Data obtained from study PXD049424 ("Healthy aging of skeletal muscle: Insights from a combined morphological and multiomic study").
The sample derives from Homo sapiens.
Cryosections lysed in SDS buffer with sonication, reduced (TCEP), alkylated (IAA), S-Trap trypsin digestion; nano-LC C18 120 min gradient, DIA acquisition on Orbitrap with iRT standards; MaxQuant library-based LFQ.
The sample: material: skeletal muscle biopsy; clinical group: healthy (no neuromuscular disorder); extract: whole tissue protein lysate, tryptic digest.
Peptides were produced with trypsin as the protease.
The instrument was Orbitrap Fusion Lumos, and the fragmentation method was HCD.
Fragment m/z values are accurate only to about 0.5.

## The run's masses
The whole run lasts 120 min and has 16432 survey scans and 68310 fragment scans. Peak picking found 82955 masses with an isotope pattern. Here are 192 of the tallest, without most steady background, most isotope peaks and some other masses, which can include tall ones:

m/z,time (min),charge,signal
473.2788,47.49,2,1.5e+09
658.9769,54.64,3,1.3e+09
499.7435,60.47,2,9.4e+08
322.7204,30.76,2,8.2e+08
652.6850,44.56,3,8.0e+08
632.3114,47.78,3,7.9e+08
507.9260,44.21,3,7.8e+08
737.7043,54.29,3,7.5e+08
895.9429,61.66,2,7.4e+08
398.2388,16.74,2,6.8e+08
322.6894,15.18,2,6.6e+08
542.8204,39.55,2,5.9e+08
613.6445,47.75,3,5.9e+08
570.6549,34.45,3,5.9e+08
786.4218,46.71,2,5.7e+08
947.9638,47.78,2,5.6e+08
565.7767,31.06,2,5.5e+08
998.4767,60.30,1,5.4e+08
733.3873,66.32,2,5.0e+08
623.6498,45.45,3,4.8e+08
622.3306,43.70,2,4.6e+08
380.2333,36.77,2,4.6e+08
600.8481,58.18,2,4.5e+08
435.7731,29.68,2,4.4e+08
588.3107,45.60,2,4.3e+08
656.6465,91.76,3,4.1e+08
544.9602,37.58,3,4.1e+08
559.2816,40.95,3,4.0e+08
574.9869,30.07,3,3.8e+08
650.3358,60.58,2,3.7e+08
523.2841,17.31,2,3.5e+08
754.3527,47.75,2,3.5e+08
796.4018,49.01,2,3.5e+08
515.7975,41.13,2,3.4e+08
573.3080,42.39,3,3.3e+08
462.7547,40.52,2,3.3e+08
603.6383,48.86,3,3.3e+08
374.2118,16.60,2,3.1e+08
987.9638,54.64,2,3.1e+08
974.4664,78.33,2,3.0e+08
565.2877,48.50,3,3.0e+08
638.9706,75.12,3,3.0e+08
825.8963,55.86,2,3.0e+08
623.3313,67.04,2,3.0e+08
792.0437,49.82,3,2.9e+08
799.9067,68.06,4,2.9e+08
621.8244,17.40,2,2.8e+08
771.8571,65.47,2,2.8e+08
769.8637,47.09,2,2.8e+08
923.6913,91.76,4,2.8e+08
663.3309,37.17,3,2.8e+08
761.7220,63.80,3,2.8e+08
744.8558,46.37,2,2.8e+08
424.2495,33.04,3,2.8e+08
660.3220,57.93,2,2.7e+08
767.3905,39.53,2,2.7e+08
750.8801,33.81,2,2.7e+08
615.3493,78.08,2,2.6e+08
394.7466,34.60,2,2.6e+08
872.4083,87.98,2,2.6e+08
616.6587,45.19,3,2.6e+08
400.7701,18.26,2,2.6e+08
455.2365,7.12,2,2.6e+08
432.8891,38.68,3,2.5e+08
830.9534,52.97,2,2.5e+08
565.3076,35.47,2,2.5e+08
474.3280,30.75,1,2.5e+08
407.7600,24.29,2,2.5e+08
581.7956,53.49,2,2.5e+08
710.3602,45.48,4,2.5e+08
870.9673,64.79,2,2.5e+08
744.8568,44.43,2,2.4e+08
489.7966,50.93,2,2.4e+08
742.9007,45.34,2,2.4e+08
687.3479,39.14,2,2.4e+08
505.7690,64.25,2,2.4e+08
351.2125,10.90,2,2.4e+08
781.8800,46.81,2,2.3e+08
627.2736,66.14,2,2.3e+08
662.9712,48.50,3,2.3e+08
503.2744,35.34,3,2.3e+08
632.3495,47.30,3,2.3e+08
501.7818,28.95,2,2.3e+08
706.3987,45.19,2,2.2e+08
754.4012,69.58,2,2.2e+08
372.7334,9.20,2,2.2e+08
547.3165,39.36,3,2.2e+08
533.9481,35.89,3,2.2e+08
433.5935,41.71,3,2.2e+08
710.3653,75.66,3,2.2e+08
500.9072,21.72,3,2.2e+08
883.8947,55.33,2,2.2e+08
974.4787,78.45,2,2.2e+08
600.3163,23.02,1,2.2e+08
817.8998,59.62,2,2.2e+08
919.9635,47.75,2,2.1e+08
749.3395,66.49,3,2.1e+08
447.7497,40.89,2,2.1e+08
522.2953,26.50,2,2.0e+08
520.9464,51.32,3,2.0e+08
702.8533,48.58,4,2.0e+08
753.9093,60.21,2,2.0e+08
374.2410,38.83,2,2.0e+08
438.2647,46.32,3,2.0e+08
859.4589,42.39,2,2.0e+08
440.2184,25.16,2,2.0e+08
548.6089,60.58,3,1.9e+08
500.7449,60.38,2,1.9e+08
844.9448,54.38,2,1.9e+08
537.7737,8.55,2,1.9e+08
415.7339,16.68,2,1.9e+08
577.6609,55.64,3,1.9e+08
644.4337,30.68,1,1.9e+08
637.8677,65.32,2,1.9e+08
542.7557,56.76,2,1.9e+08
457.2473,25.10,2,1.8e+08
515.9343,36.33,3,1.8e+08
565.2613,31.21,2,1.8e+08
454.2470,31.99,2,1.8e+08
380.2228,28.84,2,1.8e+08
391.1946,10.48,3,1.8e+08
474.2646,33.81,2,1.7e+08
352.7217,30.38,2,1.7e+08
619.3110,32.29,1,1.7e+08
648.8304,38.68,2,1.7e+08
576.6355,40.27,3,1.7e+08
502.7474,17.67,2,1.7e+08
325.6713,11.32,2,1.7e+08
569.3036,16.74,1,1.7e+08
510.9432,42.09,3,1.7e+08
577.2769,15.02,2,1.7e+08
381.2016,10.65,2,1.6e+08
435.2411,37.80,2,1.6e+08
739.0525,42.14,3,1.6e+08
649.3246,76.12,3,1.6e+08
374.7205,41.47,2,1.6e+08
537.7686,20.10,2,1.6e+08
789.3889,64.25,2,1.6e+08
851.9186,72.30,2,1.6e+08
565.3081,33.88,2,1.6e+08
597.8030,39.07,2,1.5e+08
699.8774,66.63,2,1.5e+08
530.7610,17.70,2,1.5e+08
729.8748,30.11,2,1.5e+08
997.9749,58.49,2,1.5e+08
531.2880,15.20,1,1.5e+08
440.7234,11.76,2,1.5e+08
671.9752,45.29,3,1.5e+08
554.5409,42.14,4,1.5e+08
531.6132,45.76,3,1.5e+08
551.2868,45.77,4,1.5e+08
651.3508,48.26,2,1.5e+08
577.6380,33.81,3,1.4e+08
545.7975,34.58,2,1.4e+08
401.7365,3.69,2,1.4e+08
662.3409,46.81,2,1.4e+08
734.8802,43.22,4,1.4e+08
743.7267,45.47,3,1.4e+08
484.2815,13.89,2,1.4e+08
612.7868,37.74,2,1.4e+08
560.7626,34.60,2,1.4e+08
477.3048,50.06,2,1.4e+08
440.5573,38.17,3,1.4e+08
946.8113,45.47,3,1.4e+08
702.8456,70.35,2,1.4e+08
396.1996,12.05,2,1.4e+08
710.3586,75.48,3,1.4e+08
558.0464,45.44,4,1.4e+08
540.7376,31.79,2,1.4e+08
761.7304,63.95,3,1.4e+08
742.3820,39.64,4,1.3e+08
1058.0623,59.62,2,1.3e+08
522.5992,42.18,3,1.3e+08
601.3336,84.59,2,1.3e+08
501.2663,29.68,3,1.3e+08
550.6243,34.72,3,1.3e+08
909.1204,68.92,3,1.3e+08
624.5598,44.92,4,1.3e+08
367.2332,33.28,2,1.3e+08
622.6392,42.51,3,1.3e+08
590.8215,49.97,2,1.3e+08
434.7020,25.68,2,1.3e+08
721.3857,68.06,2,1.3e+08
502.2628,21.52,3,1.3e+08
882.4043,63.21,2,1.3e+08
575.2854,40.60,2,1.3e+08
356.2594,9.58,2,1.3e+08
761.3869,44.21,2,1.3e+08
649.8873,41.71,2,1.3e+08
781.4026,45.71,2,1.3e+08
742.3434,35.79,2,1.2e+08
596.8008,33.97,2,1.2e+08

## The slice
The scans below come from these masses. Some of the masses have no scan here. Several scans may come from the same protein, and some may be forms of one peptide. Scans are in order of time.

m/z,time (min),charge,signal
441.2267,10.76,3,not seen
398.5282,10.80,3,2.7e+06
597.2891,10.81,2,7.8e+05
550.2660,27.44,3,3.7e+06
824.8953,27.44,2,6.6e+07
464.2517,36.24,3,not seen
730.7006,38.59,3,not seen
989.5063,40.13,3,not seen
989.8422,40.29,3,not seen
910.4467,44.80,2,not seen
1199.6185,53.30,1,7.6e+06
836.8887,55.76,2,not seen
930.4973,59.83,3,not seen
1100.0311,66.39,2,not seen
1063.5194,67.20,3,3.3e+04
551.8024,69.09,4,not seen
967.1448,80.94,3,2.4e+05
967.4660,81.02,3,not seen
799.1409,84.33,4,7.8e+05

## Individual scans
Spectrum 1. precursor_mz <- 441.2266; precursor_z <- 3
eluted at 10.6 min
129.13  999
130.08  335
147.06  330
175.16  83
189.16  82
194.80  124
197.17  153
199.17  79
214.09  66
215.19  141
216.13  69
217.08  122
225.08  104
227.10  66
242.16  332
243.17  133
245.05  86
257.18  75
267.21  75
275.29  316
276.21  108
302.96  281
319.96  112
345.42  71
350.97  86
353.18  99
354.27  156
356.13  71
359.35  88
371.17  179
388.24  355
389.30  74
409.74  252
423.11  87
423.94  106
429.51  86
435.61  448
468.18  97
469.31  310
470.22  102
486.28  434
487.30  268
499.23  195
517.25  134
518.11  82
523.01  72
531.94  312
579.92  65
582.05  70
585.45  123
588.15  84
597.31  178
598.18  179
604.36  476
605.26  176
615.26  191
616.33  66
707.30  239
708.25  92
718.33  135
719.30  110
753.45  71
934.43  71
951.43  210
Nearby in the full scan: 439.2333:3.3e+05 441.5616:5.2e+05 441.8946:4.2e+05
Candidates, best first:
1) KLEDECSELKK	0.90
Protein: Myosin-2 (MYH2, Q9UKX2) (or a close relative)
Fragment annotation: y1-18 (129.13) | y1 (147.06) | y3^2+ (194.80) | a2 (214.09) | b2-17 (225.08) | b2 (242.16) | y2-18 (257.18) | y2 (275.29) | y5^2+ (302.96) | b3-18 (353.18) | y6^2+ or b3-17 (354.27) | b3 (371.17) | y3 (388.24) | y3 13C (389.30) | b4-18 or b8^2+ (468.18) | b4 (486.28) | y4 (517.25) | y10^2+ (597.31) | y5 (604.36) | y5 13C (605.26) | b5 (615.26) | b5 13C (616.33) | y6 (707.30) | y6 13C (708.25) | b6 (718.33) | y8 (951.43)

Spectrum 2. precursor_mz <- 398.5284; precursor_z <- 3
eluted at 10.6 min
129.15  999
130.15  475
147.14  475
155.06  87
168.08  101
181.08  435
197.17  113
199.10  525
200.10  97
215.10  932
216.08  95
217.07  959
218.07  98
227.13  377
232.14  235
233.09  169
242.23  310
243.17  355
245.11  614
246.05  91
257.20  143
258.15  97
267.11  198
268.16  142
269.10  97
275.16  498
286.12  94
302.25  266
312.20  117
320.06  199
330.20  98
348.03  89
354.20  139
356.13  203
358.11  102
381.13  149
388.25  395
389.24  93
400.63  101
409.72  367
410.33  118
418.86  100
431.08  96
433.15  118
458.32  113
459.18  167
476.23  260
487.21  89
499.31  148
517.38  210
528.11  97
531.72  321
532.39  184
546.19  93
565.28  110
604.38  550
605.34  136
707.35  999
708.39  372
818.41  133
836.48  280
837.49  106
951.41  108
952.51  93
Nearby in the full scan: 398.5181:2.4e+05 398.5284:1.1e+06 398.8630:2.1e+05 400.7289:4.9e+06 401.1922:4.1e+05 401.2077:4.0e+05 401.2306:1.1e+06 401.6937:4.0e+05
Compared with scan 1, this peptide measures about 128.09 Da lighter. The peaks in common include that scan's y1, y2, y3, y4, y5, y6 and y8. Shifted by that mass: scan 1's b3 to 243.17 (b2 here), b4 to 358.11 (b3 here), b5 to 487.21 (b4 here).
Candidates, best first:
1) LEDECSELKK	0.90
Protein: Myosin-2 (MYH2, Q9UKX2) (or a close relative)
Fragment annotation: y1-18 (129.15) | y1 (147.14) | a2 (215.10) | b2 (243.17) | y2-18 (257.20) | y2 (275.16) | a3 or b6-18^2+ (330.20) | y6^2+ (354.20) | b3 (358.11) | y3 (388.25) | y3 13C (389.24) | y7^2+ (418.86) | a4 (459.18) | y8^2+ (476.23) | b4 (487.21) | y4-18 (499.31) | y4 (517.38) | y5 (604.38) | y5 13C (605.34) | y6 (707.35) | y6 13C (708.39) | y7 (836.48) | y7 13C (837.49) | y8 (951.41)

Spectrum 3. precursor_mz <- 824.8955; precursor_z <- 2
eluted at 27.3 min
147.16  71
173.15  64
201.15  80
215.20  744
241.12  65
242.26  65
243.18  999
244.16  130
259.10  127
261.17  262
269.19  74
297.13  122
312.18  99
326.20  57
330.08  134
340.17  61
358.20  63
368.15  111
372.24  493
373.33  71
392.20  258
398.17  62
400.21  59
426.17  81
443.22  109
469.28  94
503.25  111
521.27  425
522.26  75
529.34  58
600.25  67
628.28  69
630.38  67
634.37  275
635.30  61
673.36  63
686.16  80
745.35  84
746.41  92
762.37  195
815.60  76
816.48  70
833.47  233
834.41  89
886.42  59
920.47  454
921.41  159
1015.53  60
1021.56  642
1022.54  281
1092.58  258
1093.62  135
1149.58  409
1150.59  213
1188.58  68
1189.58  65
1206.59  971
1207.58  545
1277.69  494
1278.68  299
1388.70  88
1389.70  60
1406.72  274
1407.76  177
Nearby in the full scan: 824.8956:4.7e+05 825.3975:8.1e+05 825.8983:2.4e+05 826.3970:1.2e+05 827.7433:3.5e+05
Candidates, best first:
1) LEEAGGATSAQIEMNK	0.99
Protein: Myosin-2 (MYH2, Q9UKX2) (or a close relative)
Fragment annotation: y1 (147.16) | a2 (215.20) | b2 (243.18) | y2 (261.17) | b3 (372.24) | b3 13C (373.33) | y3 (392.20) | b4 (443.22) | y4-18 (503.25) | y4 (521.27) | y4 13C (522.26) | a6 (529.34) | a7 (600.25) | b7 (628.28) | y13-18^2+ (630.38) | y5 (634.37) | y5 13C (635.30) | y6-17 (745.35) | y6 (762.37) | y7-18 (815.60) | y7 (833.47) | y7 13C (834.41) | y8 (920.47) | y8 13C (921.41) | b11 (1015.53) | y9 (1021.56) | y9 13C (1022.54) | y10 (1092.58) | y10 13C (1093.62) | y11 (1149.58) | y11 13C (1150.59) | y12-18 (1188.58) | y12 (1206.59) | y12 13C (1207.58) | y13 (1277.69) | y13 13C (1278.68) | b14 (1388.70) | y14 (1406.72) | y14 13C (1407.76)

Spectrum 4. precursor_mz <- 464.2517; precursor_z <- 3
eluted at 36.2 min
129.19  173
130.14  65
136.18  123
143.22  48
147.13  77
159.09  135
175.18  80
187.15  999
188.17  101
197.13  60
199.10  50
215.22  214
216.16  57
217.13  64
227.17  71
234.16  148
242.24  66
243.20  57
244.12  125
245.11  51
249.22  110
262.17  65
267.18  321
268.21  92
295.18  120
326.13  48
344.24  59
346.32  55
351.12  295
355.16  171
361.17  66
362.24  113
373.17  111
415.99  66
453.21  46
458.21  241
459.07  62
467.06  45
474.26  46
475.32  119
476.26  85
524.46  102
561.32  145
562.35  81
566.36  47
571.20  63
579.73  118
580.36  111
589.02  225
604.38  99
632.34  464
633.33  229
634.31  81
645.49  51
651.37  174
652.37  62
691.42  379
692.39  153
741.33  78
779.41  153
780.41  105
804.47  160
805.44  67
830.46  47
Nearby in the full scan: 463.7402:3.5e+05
Candidates, best first:
1) TLEDQLSELKSK	0.99
Protein: Myosin-2 (MYH2, Q9UKX2)
Fragment annotation: y1-18 (129.19) | y1 (147.13) | a2 (187.15) | b2-18 (197.13) | b2 (215.22) | y2-17 (217.13) | y2 (234.16) | b3-18 (326.13) | y6^2+ (346.32) | y3 (362.24) | y4 (475.32) | y9^2+ (524.46) | b10^2+ or y10-18^2+ (579.73) | y10^2+ (589.02) | y5 (604.38) | y11^2+ (645.49) | y6 (691.42) | y6 13C (692.39) | y7 (804.47) | y7 13C (805.44)

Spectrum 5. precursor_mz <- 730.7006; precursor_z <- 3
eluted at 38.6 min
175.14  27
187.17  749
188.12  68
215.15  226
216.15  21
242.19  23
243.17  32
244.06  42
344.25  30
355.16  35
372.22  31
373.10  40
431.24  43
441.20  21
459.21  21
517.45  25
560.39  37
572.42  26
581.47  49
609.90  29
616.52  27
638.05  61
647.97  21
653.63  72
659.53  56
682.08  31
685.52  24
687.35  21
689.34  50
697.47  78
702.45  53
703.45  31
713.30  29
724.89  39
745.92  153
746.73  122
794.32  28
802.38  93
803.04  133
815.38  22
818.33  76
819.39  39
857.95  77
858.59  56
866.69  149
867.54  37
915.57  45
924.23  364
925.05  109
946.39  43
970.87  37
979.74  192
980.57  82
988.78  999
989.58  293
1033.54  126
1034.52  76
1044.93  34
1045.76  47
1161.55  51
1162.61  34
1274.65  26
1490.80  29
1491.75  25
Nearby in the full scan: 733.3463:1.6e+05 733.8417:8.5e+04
Relative to scan 4, the neutral mass is about 799.35 Da heavier. The peaks in common include that scan's b2. Moved by the same mass: scan 4's y1 to 946.39 (y7 here), y2 to 1033.54 (y8 here), y3 to 1161.55 (y9 here), y4 to 1274.65 (y10 here), y6 to 1490.80 (y12 here).
Candidates, best first:
1) TLEDQLSELKSKEEEQQR	0.99
Protein: Myosin-2 (MYH2, Q9UKX2)
Fragment annotation: y1 (175.14) | a2 (187.17) | b2 (215.15) | b3 (344.25) | y3 (431.24) | b4-18 (441.20) | b4 (459.21) | y4 (560.39) | y10^2+ (638.05) | y5 (689.34) | y11^2+ (702.45) | y12^2+ (745.92) | y13^2+ (802.38) | y6 (818.33) | y6 13C (819.39) | y14^2+ (866.69) | y15^2+ (924.23) | y7 (946.39) | y16-18^2+ (979.74) | y16^2+ (988.78) | y8 (1033.54) | y8 13C (1034.52) | y17^2+ (1044.93) | y9 (1161.55) | y9 13C (1162.61) | y10 (1274.65) | y12 (1490.80) | y12 13C (1491.75)

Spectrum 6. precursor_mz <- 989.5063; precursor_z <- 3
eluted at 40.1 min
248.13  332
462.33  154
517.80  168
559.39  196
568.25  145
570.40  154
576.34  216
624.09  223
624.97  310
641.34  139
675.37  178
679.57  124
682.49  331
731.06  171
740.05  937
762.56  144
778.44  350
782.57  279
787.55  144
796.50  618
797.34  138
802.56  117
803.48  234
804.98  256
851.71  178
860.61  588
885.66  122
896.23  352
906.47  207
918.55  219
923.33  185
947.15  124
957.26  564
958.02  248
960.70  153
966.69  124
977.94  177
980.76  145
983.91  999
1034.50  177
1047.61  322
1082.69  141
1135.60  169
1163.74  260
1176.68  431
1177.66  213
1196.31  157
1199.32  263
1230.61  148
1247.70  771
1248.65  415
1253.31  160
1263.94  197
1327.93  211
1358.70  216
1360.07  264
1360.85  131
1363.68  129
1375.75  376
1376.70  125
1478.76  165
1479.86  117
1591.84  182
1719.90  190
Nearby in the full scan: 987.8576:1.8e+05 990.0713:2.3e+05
Candidates, best first:
1) KALQEAHQQTLDDLQAEEDKVNTLTK	0.99
Protein: Myosin-2 (MYH2, Q9UKX2) (or a close relative)
Fragment annotation: y2 (248.13) | y4 (462.33) | b9^2+ (517.80) | y5-17 or b10-18^2+ (559.39) | b5 (570.40) | y5 (576.34) | b11^2+ (624.97) | b6 (641.34) | y6 (675.37) | b12^2+ (682.49) | b13^2+ (740.05) | b7 (778.44) | b14-18^2+ (787.55) | b14^2+ (796.50) | y14^2+ (802.56) | y7 (803.48) | b15^2+ (860.61) | y23^3+ (885.66) | b16^2+ (896.23) | b8 (906.47) | y8 (918.55) | y24^3+ (923.33) | y25^3+ (947.15) | b17^2+ (960.70) | parent-18^3+ (983.91) | b9 (1034.50) | y9 (1047.61) | b19^2+ (1082.69) | b10 (1135.60) | y20^2+ (1163.74) | y10 (1176.68) | y10 13C (1177.66) | b21^2+ (1196.31) | y21^2+ (1199.32) | y11-17 or b11-18 (1230.61) | y11 (1247.70) | b22^2+ (1253.31) | y22^2+ (1263.94) | y23^2+ (1327.93) | y12-17 (1358.70) | b24^2+ (1360.07) | b12 (1363.68) | y12 (1375.75) | y12 13C (1376.70) | b13 (1478.76) | b13 13C (1479.86) | b14 (1591.84) | b15 (1719.90)

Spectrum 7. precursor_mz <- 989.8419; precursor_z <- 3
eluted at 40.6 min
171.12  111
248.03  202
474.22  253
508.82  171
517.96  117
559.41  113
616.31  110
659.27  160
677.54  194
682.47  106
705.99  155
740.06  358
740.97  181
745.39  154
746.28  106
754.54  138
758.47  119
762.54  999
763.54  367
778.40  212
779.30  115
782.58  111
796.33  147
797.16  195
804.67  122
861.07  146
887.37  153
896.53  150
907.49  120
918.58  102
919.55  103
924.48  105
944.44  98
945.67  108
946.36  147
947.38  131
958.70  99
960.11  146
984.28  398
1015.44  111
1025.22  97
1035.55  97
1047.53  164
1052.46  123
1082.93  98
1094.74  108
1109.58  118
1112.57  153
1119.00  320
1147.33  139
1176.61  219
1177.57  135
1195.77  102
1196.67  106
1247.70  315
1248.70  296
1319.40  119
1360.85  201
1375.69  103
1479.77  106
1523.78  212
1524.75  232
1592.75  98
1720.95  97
Against scan 6, the neutral mass is about 1.01 Da heavier. The peaks in common include scan 6's b19^2+, b21^2+, y2, y8, y9, y10, y11 and y12.
Candidates, best first:
1) KALQ[+0.9840]EAHQQTLDDLQAEEDKVNTLTK	0.50
2) KALQEAHQ[+0.9840]QTLDDLQAEEDKVNTLTK	0.25
The peaks do not settle the modification site.
Protein: Myosin-2 (MYH2, Q9UKX2) (or a close relative), if the peptide is right
Fragment annotation under the best match: y2 (248.03) | b13^2+ (740.06) | y13^2+ (745.39) | b14^2+ (797.16) | b15^2+ (861.07) | b16^2+ (896.53) | b8 (907.49) | y8 (918.58) | b9 (1035.55) | y9 (1047.53) | b19^2+ (1082.93) | b20^2+ (1147.33) | y10 (1176.61) | y10 13C (1177.57) | b21^2+ (1196.67) | y11 (1247.70) | y11 13C (1248.70) | b24^2+ (1360.85) | y12 (1375.69) | b13 (1479.77) | b14 (1592.75) | b15 (1720.95)

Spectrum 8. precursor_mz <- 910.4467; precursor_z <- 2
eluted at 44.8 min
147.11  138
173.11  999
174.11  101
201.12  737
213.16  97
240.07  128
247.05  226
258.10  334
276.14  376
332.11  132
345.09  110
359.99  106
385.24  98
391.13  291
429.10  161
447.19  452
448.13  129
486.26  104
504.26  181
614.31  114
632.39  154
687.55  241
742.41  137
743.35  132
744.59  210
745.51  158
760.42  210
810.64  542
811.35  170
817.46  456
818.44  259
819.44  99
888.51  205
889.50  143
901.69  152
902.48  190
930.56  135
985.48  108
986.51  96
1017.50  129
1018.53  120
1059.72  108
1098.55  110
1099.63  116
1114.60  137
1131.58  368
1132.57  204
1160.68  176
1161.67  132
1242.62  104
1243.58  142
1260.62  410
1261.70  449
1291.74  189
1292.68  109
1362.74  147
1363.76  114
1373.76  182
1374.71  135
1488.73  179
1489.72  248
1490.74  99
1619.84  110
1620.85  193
Candidates, best first:
1) SIMDIENEKQQLDEK	0.90
Protein: Myosin-2 (MYH2, Q9UKX2)
Fragment annotation: y1 (147.11) | a2 (173.11) | b2 (201.12) | y2 (276.14) | b3 (332.11) | y3 (391.13) | b4-18 (429.10) | b4 (447.19) | b4 13C (448.13) | y4-18 (486.26) | y4 (504.26) | y5-18 (614.31) | y5 (632.39) | y11^2+ (687.55) | y6-18 (742.41) | y6 (760.42) | y13^2+ (810.64) | y7 (888.51) | y7 13C (889.50) | parent-18^2+ (901.69) | y8 (1017.50) | y9-17 (1114.60) | y9 (1131.58) | y9 13C (1132.57) | y10-18 (1242.62) | y10-17 (1243.58) | y10 (1260.62) | y11 (1373.76) | y11 13C (1374.71) | y12 (1488.73) | y13 (1619.84)

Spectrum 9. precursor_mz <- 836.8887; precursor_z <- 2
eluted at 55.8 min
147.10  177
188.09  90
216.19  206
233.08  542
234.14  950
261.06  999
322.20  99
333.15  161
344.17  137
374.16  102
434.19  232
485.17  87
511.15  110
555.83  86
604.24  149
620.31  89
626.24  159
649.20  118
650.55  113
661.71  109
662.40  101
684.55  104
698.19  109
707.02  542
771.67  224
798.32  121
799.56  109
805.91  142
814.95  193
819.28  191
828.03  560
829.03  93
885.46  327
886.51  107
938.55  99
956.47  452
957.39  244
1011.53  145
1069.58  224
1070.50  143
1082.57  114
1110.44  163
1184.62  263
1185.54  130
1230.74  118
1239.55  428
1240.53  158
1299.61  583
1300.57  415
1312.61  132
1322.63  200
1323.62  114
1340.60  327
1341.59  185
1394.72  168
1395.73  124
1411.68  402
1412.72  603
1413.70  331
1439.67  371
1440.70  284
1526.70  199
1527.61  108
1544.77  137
Candidates, best first: no confident match

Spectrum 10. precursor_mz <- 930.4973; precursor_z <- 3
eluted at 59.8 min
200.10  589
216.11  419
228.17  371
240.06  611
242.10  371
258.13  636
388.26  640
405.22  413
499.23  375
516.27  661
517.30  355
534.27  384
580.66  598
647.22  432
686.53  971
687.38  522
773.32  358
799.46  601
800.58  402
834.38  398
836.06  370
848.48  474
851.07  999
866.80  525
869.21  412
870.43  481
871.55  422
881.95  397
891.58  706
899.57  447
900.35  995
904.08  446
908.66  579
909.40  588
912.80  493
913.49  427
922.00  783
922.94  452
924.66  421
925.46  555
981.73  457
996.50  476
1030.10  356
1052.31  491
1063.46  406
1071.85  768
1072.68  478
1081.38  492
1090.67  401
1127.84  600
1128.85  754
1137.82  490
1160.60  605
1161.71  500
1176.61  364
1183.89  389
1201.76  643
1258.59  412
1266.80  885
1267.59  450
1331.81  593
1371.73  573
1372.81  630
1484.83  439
Candidates, best first:
1) KEFEISNLQSKIEDEQALGIQLQK via the M+1 peak	0.85
Protein: Myosin-2 (MYH2, Q9UKX2)
Fragment annotation: b2 (258.13) | y3 (388.26) | b3 (405.22) | y4 (516.27) | b4 (534.27) | y12^2+ or y6 (686.53) | y7 (799.46) | y7 13C (800.58) | b7 (848.48) | y8 (870.43) | b18^2+ (1052.31) | y19^2+ (1071.85) | b10 (1176.61) | y12 (1371.73) | y13 (1484.83)

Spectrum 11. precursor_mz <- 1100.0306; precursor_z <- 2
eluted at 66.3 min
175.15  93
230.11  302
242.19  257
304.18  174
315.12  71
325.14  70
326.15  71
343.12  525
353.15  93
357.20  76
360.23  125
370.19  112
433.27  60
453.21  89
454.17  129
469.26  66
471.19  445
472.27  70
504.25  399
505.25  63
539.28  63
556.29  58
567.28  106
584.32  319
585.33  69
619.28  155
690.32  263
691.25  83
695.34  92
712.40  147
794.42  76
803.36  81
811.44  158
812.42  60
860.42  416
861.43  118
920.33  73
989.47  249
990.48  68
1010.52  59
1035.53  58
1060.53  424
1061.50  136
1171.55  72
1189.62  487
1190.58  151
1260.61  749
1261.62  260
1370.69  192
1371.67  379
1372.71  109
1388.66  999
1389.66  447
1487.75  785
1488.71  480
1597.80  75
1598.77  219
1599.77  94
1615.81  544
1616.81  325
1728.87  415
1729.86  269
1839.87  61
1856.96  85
Candidates, best first:
1) NDLQLQVQAEAEGLADAEER	0.98
Protein: Myosin-2 (MYH2, Q9UKX2)
Fragment annotation: y1 (175.15) | b2 (230.11) | y2 (304.18) | a3 (315.12) | b3-18 (325.14) | b3-17 (326.15) | b3 (343.12) | y3 (433.27) | b4-18 (453.21) | b4-17 (454.17) | b4 (471.19) | b4 13C (472.27) | y4 (504.25) | y4 13C (505.25) | a5 (556.29) | b5-17 (567.28) | b5 (584.32) | b5 13C (585.33) | y5 (619.28) | y6 (690.32) | y6 13C (691.25) | b6-17 (695.34) | b6 (712.40) | b7-17 (794.42) | y7 (803.36) | b7 (811.44) | b7 13C (812.42) | y8 (860.42) | y8 13C (861.43) | y9 (989.47) | y9 13C (990.48) | b9 (1010.52) | y10 (1060.53) | y10 13C (1061.50) | y11-18 (1171.55) | y11 (1189.62) | y11 13C (1190.58) | y12 (1260.61) | y12 13C (1261.62) | y13-18 (1370.69) | y13-17 (1371.67) | y13-17 13C (1372.71) | y13 (1388.66) | y13 13C (1389.66) | y14 (1487.75) | y14 13C (1488.71) | y15-18 (1597.80) | y15-17 (1598.77) | y15-17 13C (1599.77) | y15 (1615.81) | y15 13C (1616.81) | y16 (1728.87) | y16 13C (1729.86) | y17-17 (1839.87) | y17 (1856.96)

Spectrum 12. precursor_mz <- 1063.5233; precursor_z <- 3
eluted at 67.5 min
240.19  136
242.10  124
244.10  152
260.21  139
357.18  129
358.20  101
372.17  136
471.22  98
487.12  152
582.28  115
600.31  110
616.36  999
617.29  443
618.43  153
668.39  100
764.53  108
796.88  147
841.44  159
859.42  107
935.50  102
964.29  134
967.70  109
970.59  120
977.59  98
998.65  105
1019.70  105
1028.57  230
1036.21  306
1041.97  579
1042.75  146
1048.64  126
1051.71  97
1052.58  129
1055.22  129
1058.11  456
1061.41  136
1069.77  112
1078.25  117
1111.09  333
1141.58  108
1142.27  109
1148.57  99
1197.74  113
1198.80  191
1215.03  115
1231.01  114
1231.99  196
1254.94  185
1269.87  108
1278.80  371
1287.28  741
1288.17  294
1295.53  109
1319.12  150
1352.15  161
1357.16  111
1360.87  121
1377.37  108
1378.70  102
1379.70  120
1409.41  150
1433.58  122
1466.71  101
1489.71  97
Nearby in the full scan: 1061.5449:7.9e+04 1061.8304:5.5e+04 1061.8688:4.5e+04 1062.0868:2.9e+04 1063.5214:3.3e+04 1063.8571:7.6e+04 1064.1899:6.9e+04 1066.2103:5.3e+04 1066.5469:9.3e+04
Candidates, best first:
1) EKNDLQLQVQAEAEGLADAEERC[+31.9898]DQLIK	0.35
Protein: Myosin-2 (MYH2, Q9UKX2), if the peptide is right
Fragment annotation: b2-18 (240.19) | b4^2+ (244.10) | y2 (260.21) | b3 (372.17) | b4 (487.12) | b5-18 (582.28) | b5 (600.31) | y5 (616.36) | y5 13C (617.29) | y14^2+ (796.88) | b7 (841.44) | b21^2+ (1141.58) | y22^2+ (1231.01) | b23^2+ (1287.28) | y24^2+ (1352.15) | b12-18 (1378.70) | b12-17 (1379.70) | y25^2+ (1409.41)

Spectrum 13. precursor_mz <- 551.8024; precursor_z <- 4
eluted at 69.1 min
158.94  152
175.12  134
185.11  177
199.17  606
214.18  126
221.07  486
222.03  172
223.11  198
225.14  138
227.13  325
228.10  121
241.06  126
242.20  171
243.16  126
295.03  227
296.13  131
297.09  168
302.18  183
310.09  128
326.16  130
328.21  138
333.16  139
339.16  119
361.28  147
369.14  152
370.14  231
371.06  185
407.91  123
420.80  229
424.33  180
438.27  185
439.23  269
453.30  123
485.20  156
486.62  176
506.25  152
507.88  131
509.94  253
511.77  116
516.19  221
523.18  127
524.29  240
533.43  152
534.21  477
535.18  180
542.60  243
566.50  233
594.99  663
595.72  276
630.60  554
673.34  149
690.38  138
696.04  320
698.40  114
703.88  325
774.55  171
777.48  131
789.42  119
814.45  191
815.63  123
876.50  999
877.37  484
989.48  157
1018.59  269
Candidates, best first:
1) VKNLTEEMAGLDETIAKLTK	0.99
Protein: Myosin-2 (MYH2, Q9UKX2) (or a close relative)
Fragment annotation: y3 (361.28) | b7^2+ (407.91) | y12^3+ (420.80) | b4-17 (438.27) | y9^2+ (509.94) | y10^2+ (566.50) | y11^2+ (594.99) | y12^2+ (630.60) | y6 (673.34) | y13^2+ (696.04) | y7 (774.55) | b7 (814.45) | b7 13C (815.63) | y18^2+ (989.48) | y9 (1018.59)

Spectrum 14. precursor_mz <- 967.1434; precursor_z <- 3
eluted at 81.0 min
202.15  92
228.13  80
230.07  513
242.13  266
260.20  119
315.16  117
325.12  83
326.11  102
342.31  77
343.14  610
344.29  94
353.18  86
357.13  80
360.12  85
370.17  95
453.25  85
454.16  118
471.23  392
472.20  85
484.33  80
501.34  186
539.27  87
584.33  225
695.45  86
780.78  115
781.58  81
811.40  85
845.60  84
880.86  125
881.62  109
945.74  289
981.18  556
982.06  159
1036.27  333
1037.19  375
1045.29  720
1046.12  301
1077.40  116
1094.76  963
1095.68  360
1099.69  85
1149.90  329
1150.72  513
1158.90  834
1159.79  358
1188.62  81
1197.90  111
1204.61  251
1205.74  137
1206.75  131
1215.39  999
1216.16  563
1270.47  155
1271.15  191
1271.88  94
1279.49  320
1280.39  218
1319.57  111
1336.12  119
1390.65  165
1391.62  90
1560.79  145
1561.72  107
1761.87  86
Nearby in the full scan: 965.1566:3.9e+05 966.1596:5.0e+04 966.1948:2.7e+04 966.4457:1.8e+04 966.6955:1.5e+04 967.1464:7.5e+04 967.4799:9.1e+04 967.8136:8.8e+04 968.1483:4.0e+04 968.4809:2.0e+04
Relative to scan 11, this peptide measures about 700.36 Da heavier. The peaks in common include that scan's b2, b3, b4, b5 and b7. Shifted by that mass: scan 11's y4 to 1204.61 (y10 here), y5 to 1319.57 (y11 here), y6 to 1390.65 (y12 here), y8 to 1560.79 (y14 here).
Candidates, best first:
1) NDLQLQVQAEAEGLADAEERCDQLIK	0.90
Protein: Myosin-2 (MYH2, Q9UKX2)
Fragment annotation: a2 (202.15) | b2 (230.07) | y2-18 or y4-18^2+ (242.13) | y2 (260.20) | a3 (315.16) | b3-18 (325.12) | b3-17 (326.11) | b3 (343.14) | y6^2+ (360.12) | b4-18 (453.25) | b4-17 (454.16) | b4 (471.23) | b4 13C (472.20) | y4-17 (484.33) | y4 (501.34) | b5 (584.33) | y14^2+ (780.78) | b7 (811.40) | y15^2+ (845.60) | y16^2+ (880.86) | y17^2+ (945.74) | y18^2+ (981.18) | y19^2+ (1045.29) | y20^2+ (1094.76) | y21^2+ (1158.90) | y10 (1204.61) | y10 13C (1205.74) | y22^2+ (1215.39) | y23^2+ (1279.49) | y11 (1319.57) | y24^2+ (1336.12) | y12 (1390.65) | y12 13C (1391.62) | y14 (1560.79) | y14 13C (1561.72)

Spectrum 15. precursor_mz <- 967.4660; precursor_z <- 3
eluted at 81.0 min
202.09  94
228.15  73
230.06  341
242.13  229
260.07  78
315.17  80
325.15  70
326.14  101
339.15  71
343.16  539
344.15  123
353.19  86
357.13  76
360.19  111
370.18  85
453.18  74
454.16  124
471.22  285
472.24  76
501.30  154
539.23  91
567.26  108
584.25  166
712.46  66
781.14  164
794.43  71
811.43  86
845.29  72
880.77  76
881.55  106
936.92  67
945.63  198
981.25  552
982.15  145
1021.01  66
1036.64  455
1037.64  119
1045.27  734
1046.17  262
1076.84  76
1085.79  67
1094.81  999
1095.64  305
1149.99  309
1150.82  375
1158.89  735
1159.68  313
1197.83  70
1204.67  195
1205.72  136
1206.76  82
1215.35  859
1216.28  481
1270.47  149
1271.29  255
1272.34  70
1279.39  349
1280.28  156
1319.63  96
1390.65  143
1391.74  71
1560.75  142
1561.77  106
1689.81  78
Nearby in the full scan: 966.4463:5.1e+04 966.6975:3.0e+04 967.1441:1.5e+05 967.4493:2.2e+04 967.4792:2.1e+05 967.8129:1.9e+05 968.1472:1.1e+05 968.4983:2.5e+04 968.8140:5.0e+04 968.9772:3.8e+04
Against scan 14, this peptide measures about 0.97 Da heavier. Recurring here: that scan's y16^2+, y17^2+, y18^2+, y19^2+, y20^2+, y21^2+, y22^2+ and y23^2+.
Candidates, best first:
1) NDLQLQVQ[+0.9840]AEAEGLADAEERCDQLIK	0.70
2) NDLQLQVQAEAEGLADAEERCDQLIK via the M+1 peak	0.10
Deamidation and a 13C precursor both add about 1 Da.
Protein: Myosin-2 (MYH2, Q9UKX2), if the peptide is right
Fragment annotation under the best match: a2 (202.09) | b2 (230.06) | y2-18 (242.13) | y2 (260.07) | a3 (315.17) | b3-18 (325.15) | b3-17 (326.14) | b3 (343.16) | y6^2+ (360.19) | b4-18 (453.18) | b4-17 (454.16) | b4 (471.22) | b4 13C (472.24) | y4 (501.30) | b5-17 or y9^2+ (567.26) | b5 (584.25) | b6 (712.46) | y14^2+ (781.14) | b7-17 (794.43) | b7 (811.43) | y15^2+ (845.29) | y16^2+ (880.77) | y17^2+ (945.63) | y18^2+ (981.25) | y19-18^2+ (1036.64) | y19^2+ (1045.27) | y20^2+ (1094.81) | y21-18^2+ (1149.99) | y21^2+ (1158.89) | y10 (1204.67) | y10 13C (1205.72) | y22^2+ (1215.35) | y23^2+ (1279.39) | y11 (1319.63) | y12 (1390.65) | y12 13C (1391.74) | y14 (1560.75) | y14 13C (1561.77) | y15 (1689.81)

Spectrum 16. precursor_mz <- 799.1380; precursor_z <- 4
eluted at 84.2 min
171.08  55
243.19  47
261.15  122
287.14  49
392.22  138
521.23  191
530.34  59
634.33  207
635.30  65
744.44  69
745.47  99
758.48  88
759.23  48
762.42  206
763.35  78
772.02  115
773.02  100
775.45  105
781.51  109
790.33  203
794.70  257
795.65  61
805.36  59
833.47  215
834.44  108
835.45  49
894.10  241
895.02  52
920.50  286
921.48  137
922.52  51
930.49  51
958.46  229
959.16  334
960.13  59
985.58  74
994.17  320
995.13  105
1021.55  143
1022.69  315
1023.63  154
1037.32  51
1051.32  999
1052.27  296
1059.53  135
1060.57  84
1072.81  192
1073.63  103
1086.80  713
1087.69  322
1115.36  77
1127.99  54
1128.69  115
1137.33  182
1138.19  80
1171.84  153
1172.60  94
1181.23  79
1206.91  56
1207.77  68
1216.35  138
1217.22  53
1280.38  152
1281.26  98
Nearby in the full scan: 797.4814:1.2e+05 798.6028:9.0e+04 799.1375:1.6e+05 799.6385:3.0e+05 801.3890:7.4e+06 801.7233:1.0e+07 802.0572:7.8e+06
Candidates, best first:
1) SDLSRELEEISERLEEAGGATSAQIEMNK via the M+1 peak	0.90
Protein: Myosin-2 (MYH2, Q9UKX2) (or a close relative)
Fragment annotation: y2-18 (243.19) | y2 (261.15) | y3 (392.22) | y4 (521.23) | b9^2+ (530.34) | y5 (634.33) | y5 13C (635.30) | y6-18 (744.44) | y6-17 (745.47) | b21^3+ (758.48) | y6 (762.42) | y6 13C (763.35) | parent-18^4+ (794.70) | y7 (833.47) | y7 13C (834.44) | b15^2+ or y17-18^2+ (894.10) | y8 (920.50) | y8 13C (921.48) | b8 (930.49) | b16^2+ or y18-18^2+ (958.46) | b17^2+ (994.17) | y9 (1021.55) | b18^2+ (1022.69) | b19^2+ (1051.32) | b9 (1059.53) | b9 13C (1060.57) | b20^2+ (1086.80) | b21-18^2+ (1127.99) | b21^2+ (1137.33) | b22-18^2+ (1171.84) | b23^2+ (1216.35) | b24^2+ (1280.38)

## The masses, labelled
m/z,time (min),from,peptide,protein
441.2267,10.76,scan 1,KLEDECSELKK,MYH2 (or a close relative)
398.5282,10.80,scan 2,LEDECSELKK,MYH2 (or a close relative)
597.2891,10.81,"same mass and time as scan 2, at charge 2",LEDECSELKK,MYH2 (or a close relative)
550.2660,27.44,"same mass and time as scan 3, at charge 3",LEEAGGATSAQIEMNK,MYH2 (or a close relative)
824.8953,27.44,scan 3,LEEAGGATSAQIEMNK,MYH2 (or a close relative)
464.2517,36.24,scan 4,TLEDQLSELKSK,MYH2
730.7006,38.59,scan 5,TLEDQLSELKSKEEEQQR,MYH2
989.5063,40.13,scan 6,KALQEAHQQTLDDLQAEEDKVNTLTK,MYH2 (or a close relative)
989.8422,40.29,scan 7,KALQ[+0.9840]EAHQQTLDDLQAEEDKVNTLTK (uncertain),"MYH2 (or a close relative), if the peptide is right"
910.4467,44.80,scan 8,SIMDIENEKQQLDEK,MYH2
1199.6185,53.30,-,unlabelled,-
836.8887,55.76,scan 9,unlabelled,-
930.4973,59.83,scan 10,KEFEISNLQSKIEDEQALGIQLQK via the M+1 peak,MYH2
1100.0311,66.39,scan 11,NDLQLQVQAEAEGLADAEER,MYH2
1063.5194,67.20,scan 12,EKNDLQLQVQAEAEGLADAEERC[+31.9898]DQLIK (only a guess),"MYH2, if the peptide is right"
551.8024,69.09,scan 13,VKNLTEEMAGLDETIAKLTK,MYH2 (or a close relative)
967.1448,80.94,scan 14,NDLQLQVQAEAEGLADAEERCDQLIK,MYH2
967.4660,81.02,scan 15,NDLQLQVQ[+0.9840]AEAEGLADAEERCDQLIK (uncertain),"MYH2, if the peptide is right"
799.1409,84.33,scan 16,SDLSRELEEISERLEEAGGATSAQIEMNK via the M+1 peak,MYH2 (or a close relative)

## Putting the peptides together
- Scans 1, 2, 3, 4, 5, 6, 8, 10, 11, 13, 14 and 16: 12 peptides of Myosin-2 (MYH2, Q9UKX2). These scans cover residues 891-916, 948-958, 981-1000, 1003-1028, 1071-1085, 1089-1112, 1143-1171 and 1257-1274 of its 1941 residues. 6 of the peptides could also come from a close relative. Scans 7, 12 and 15 may belong here too.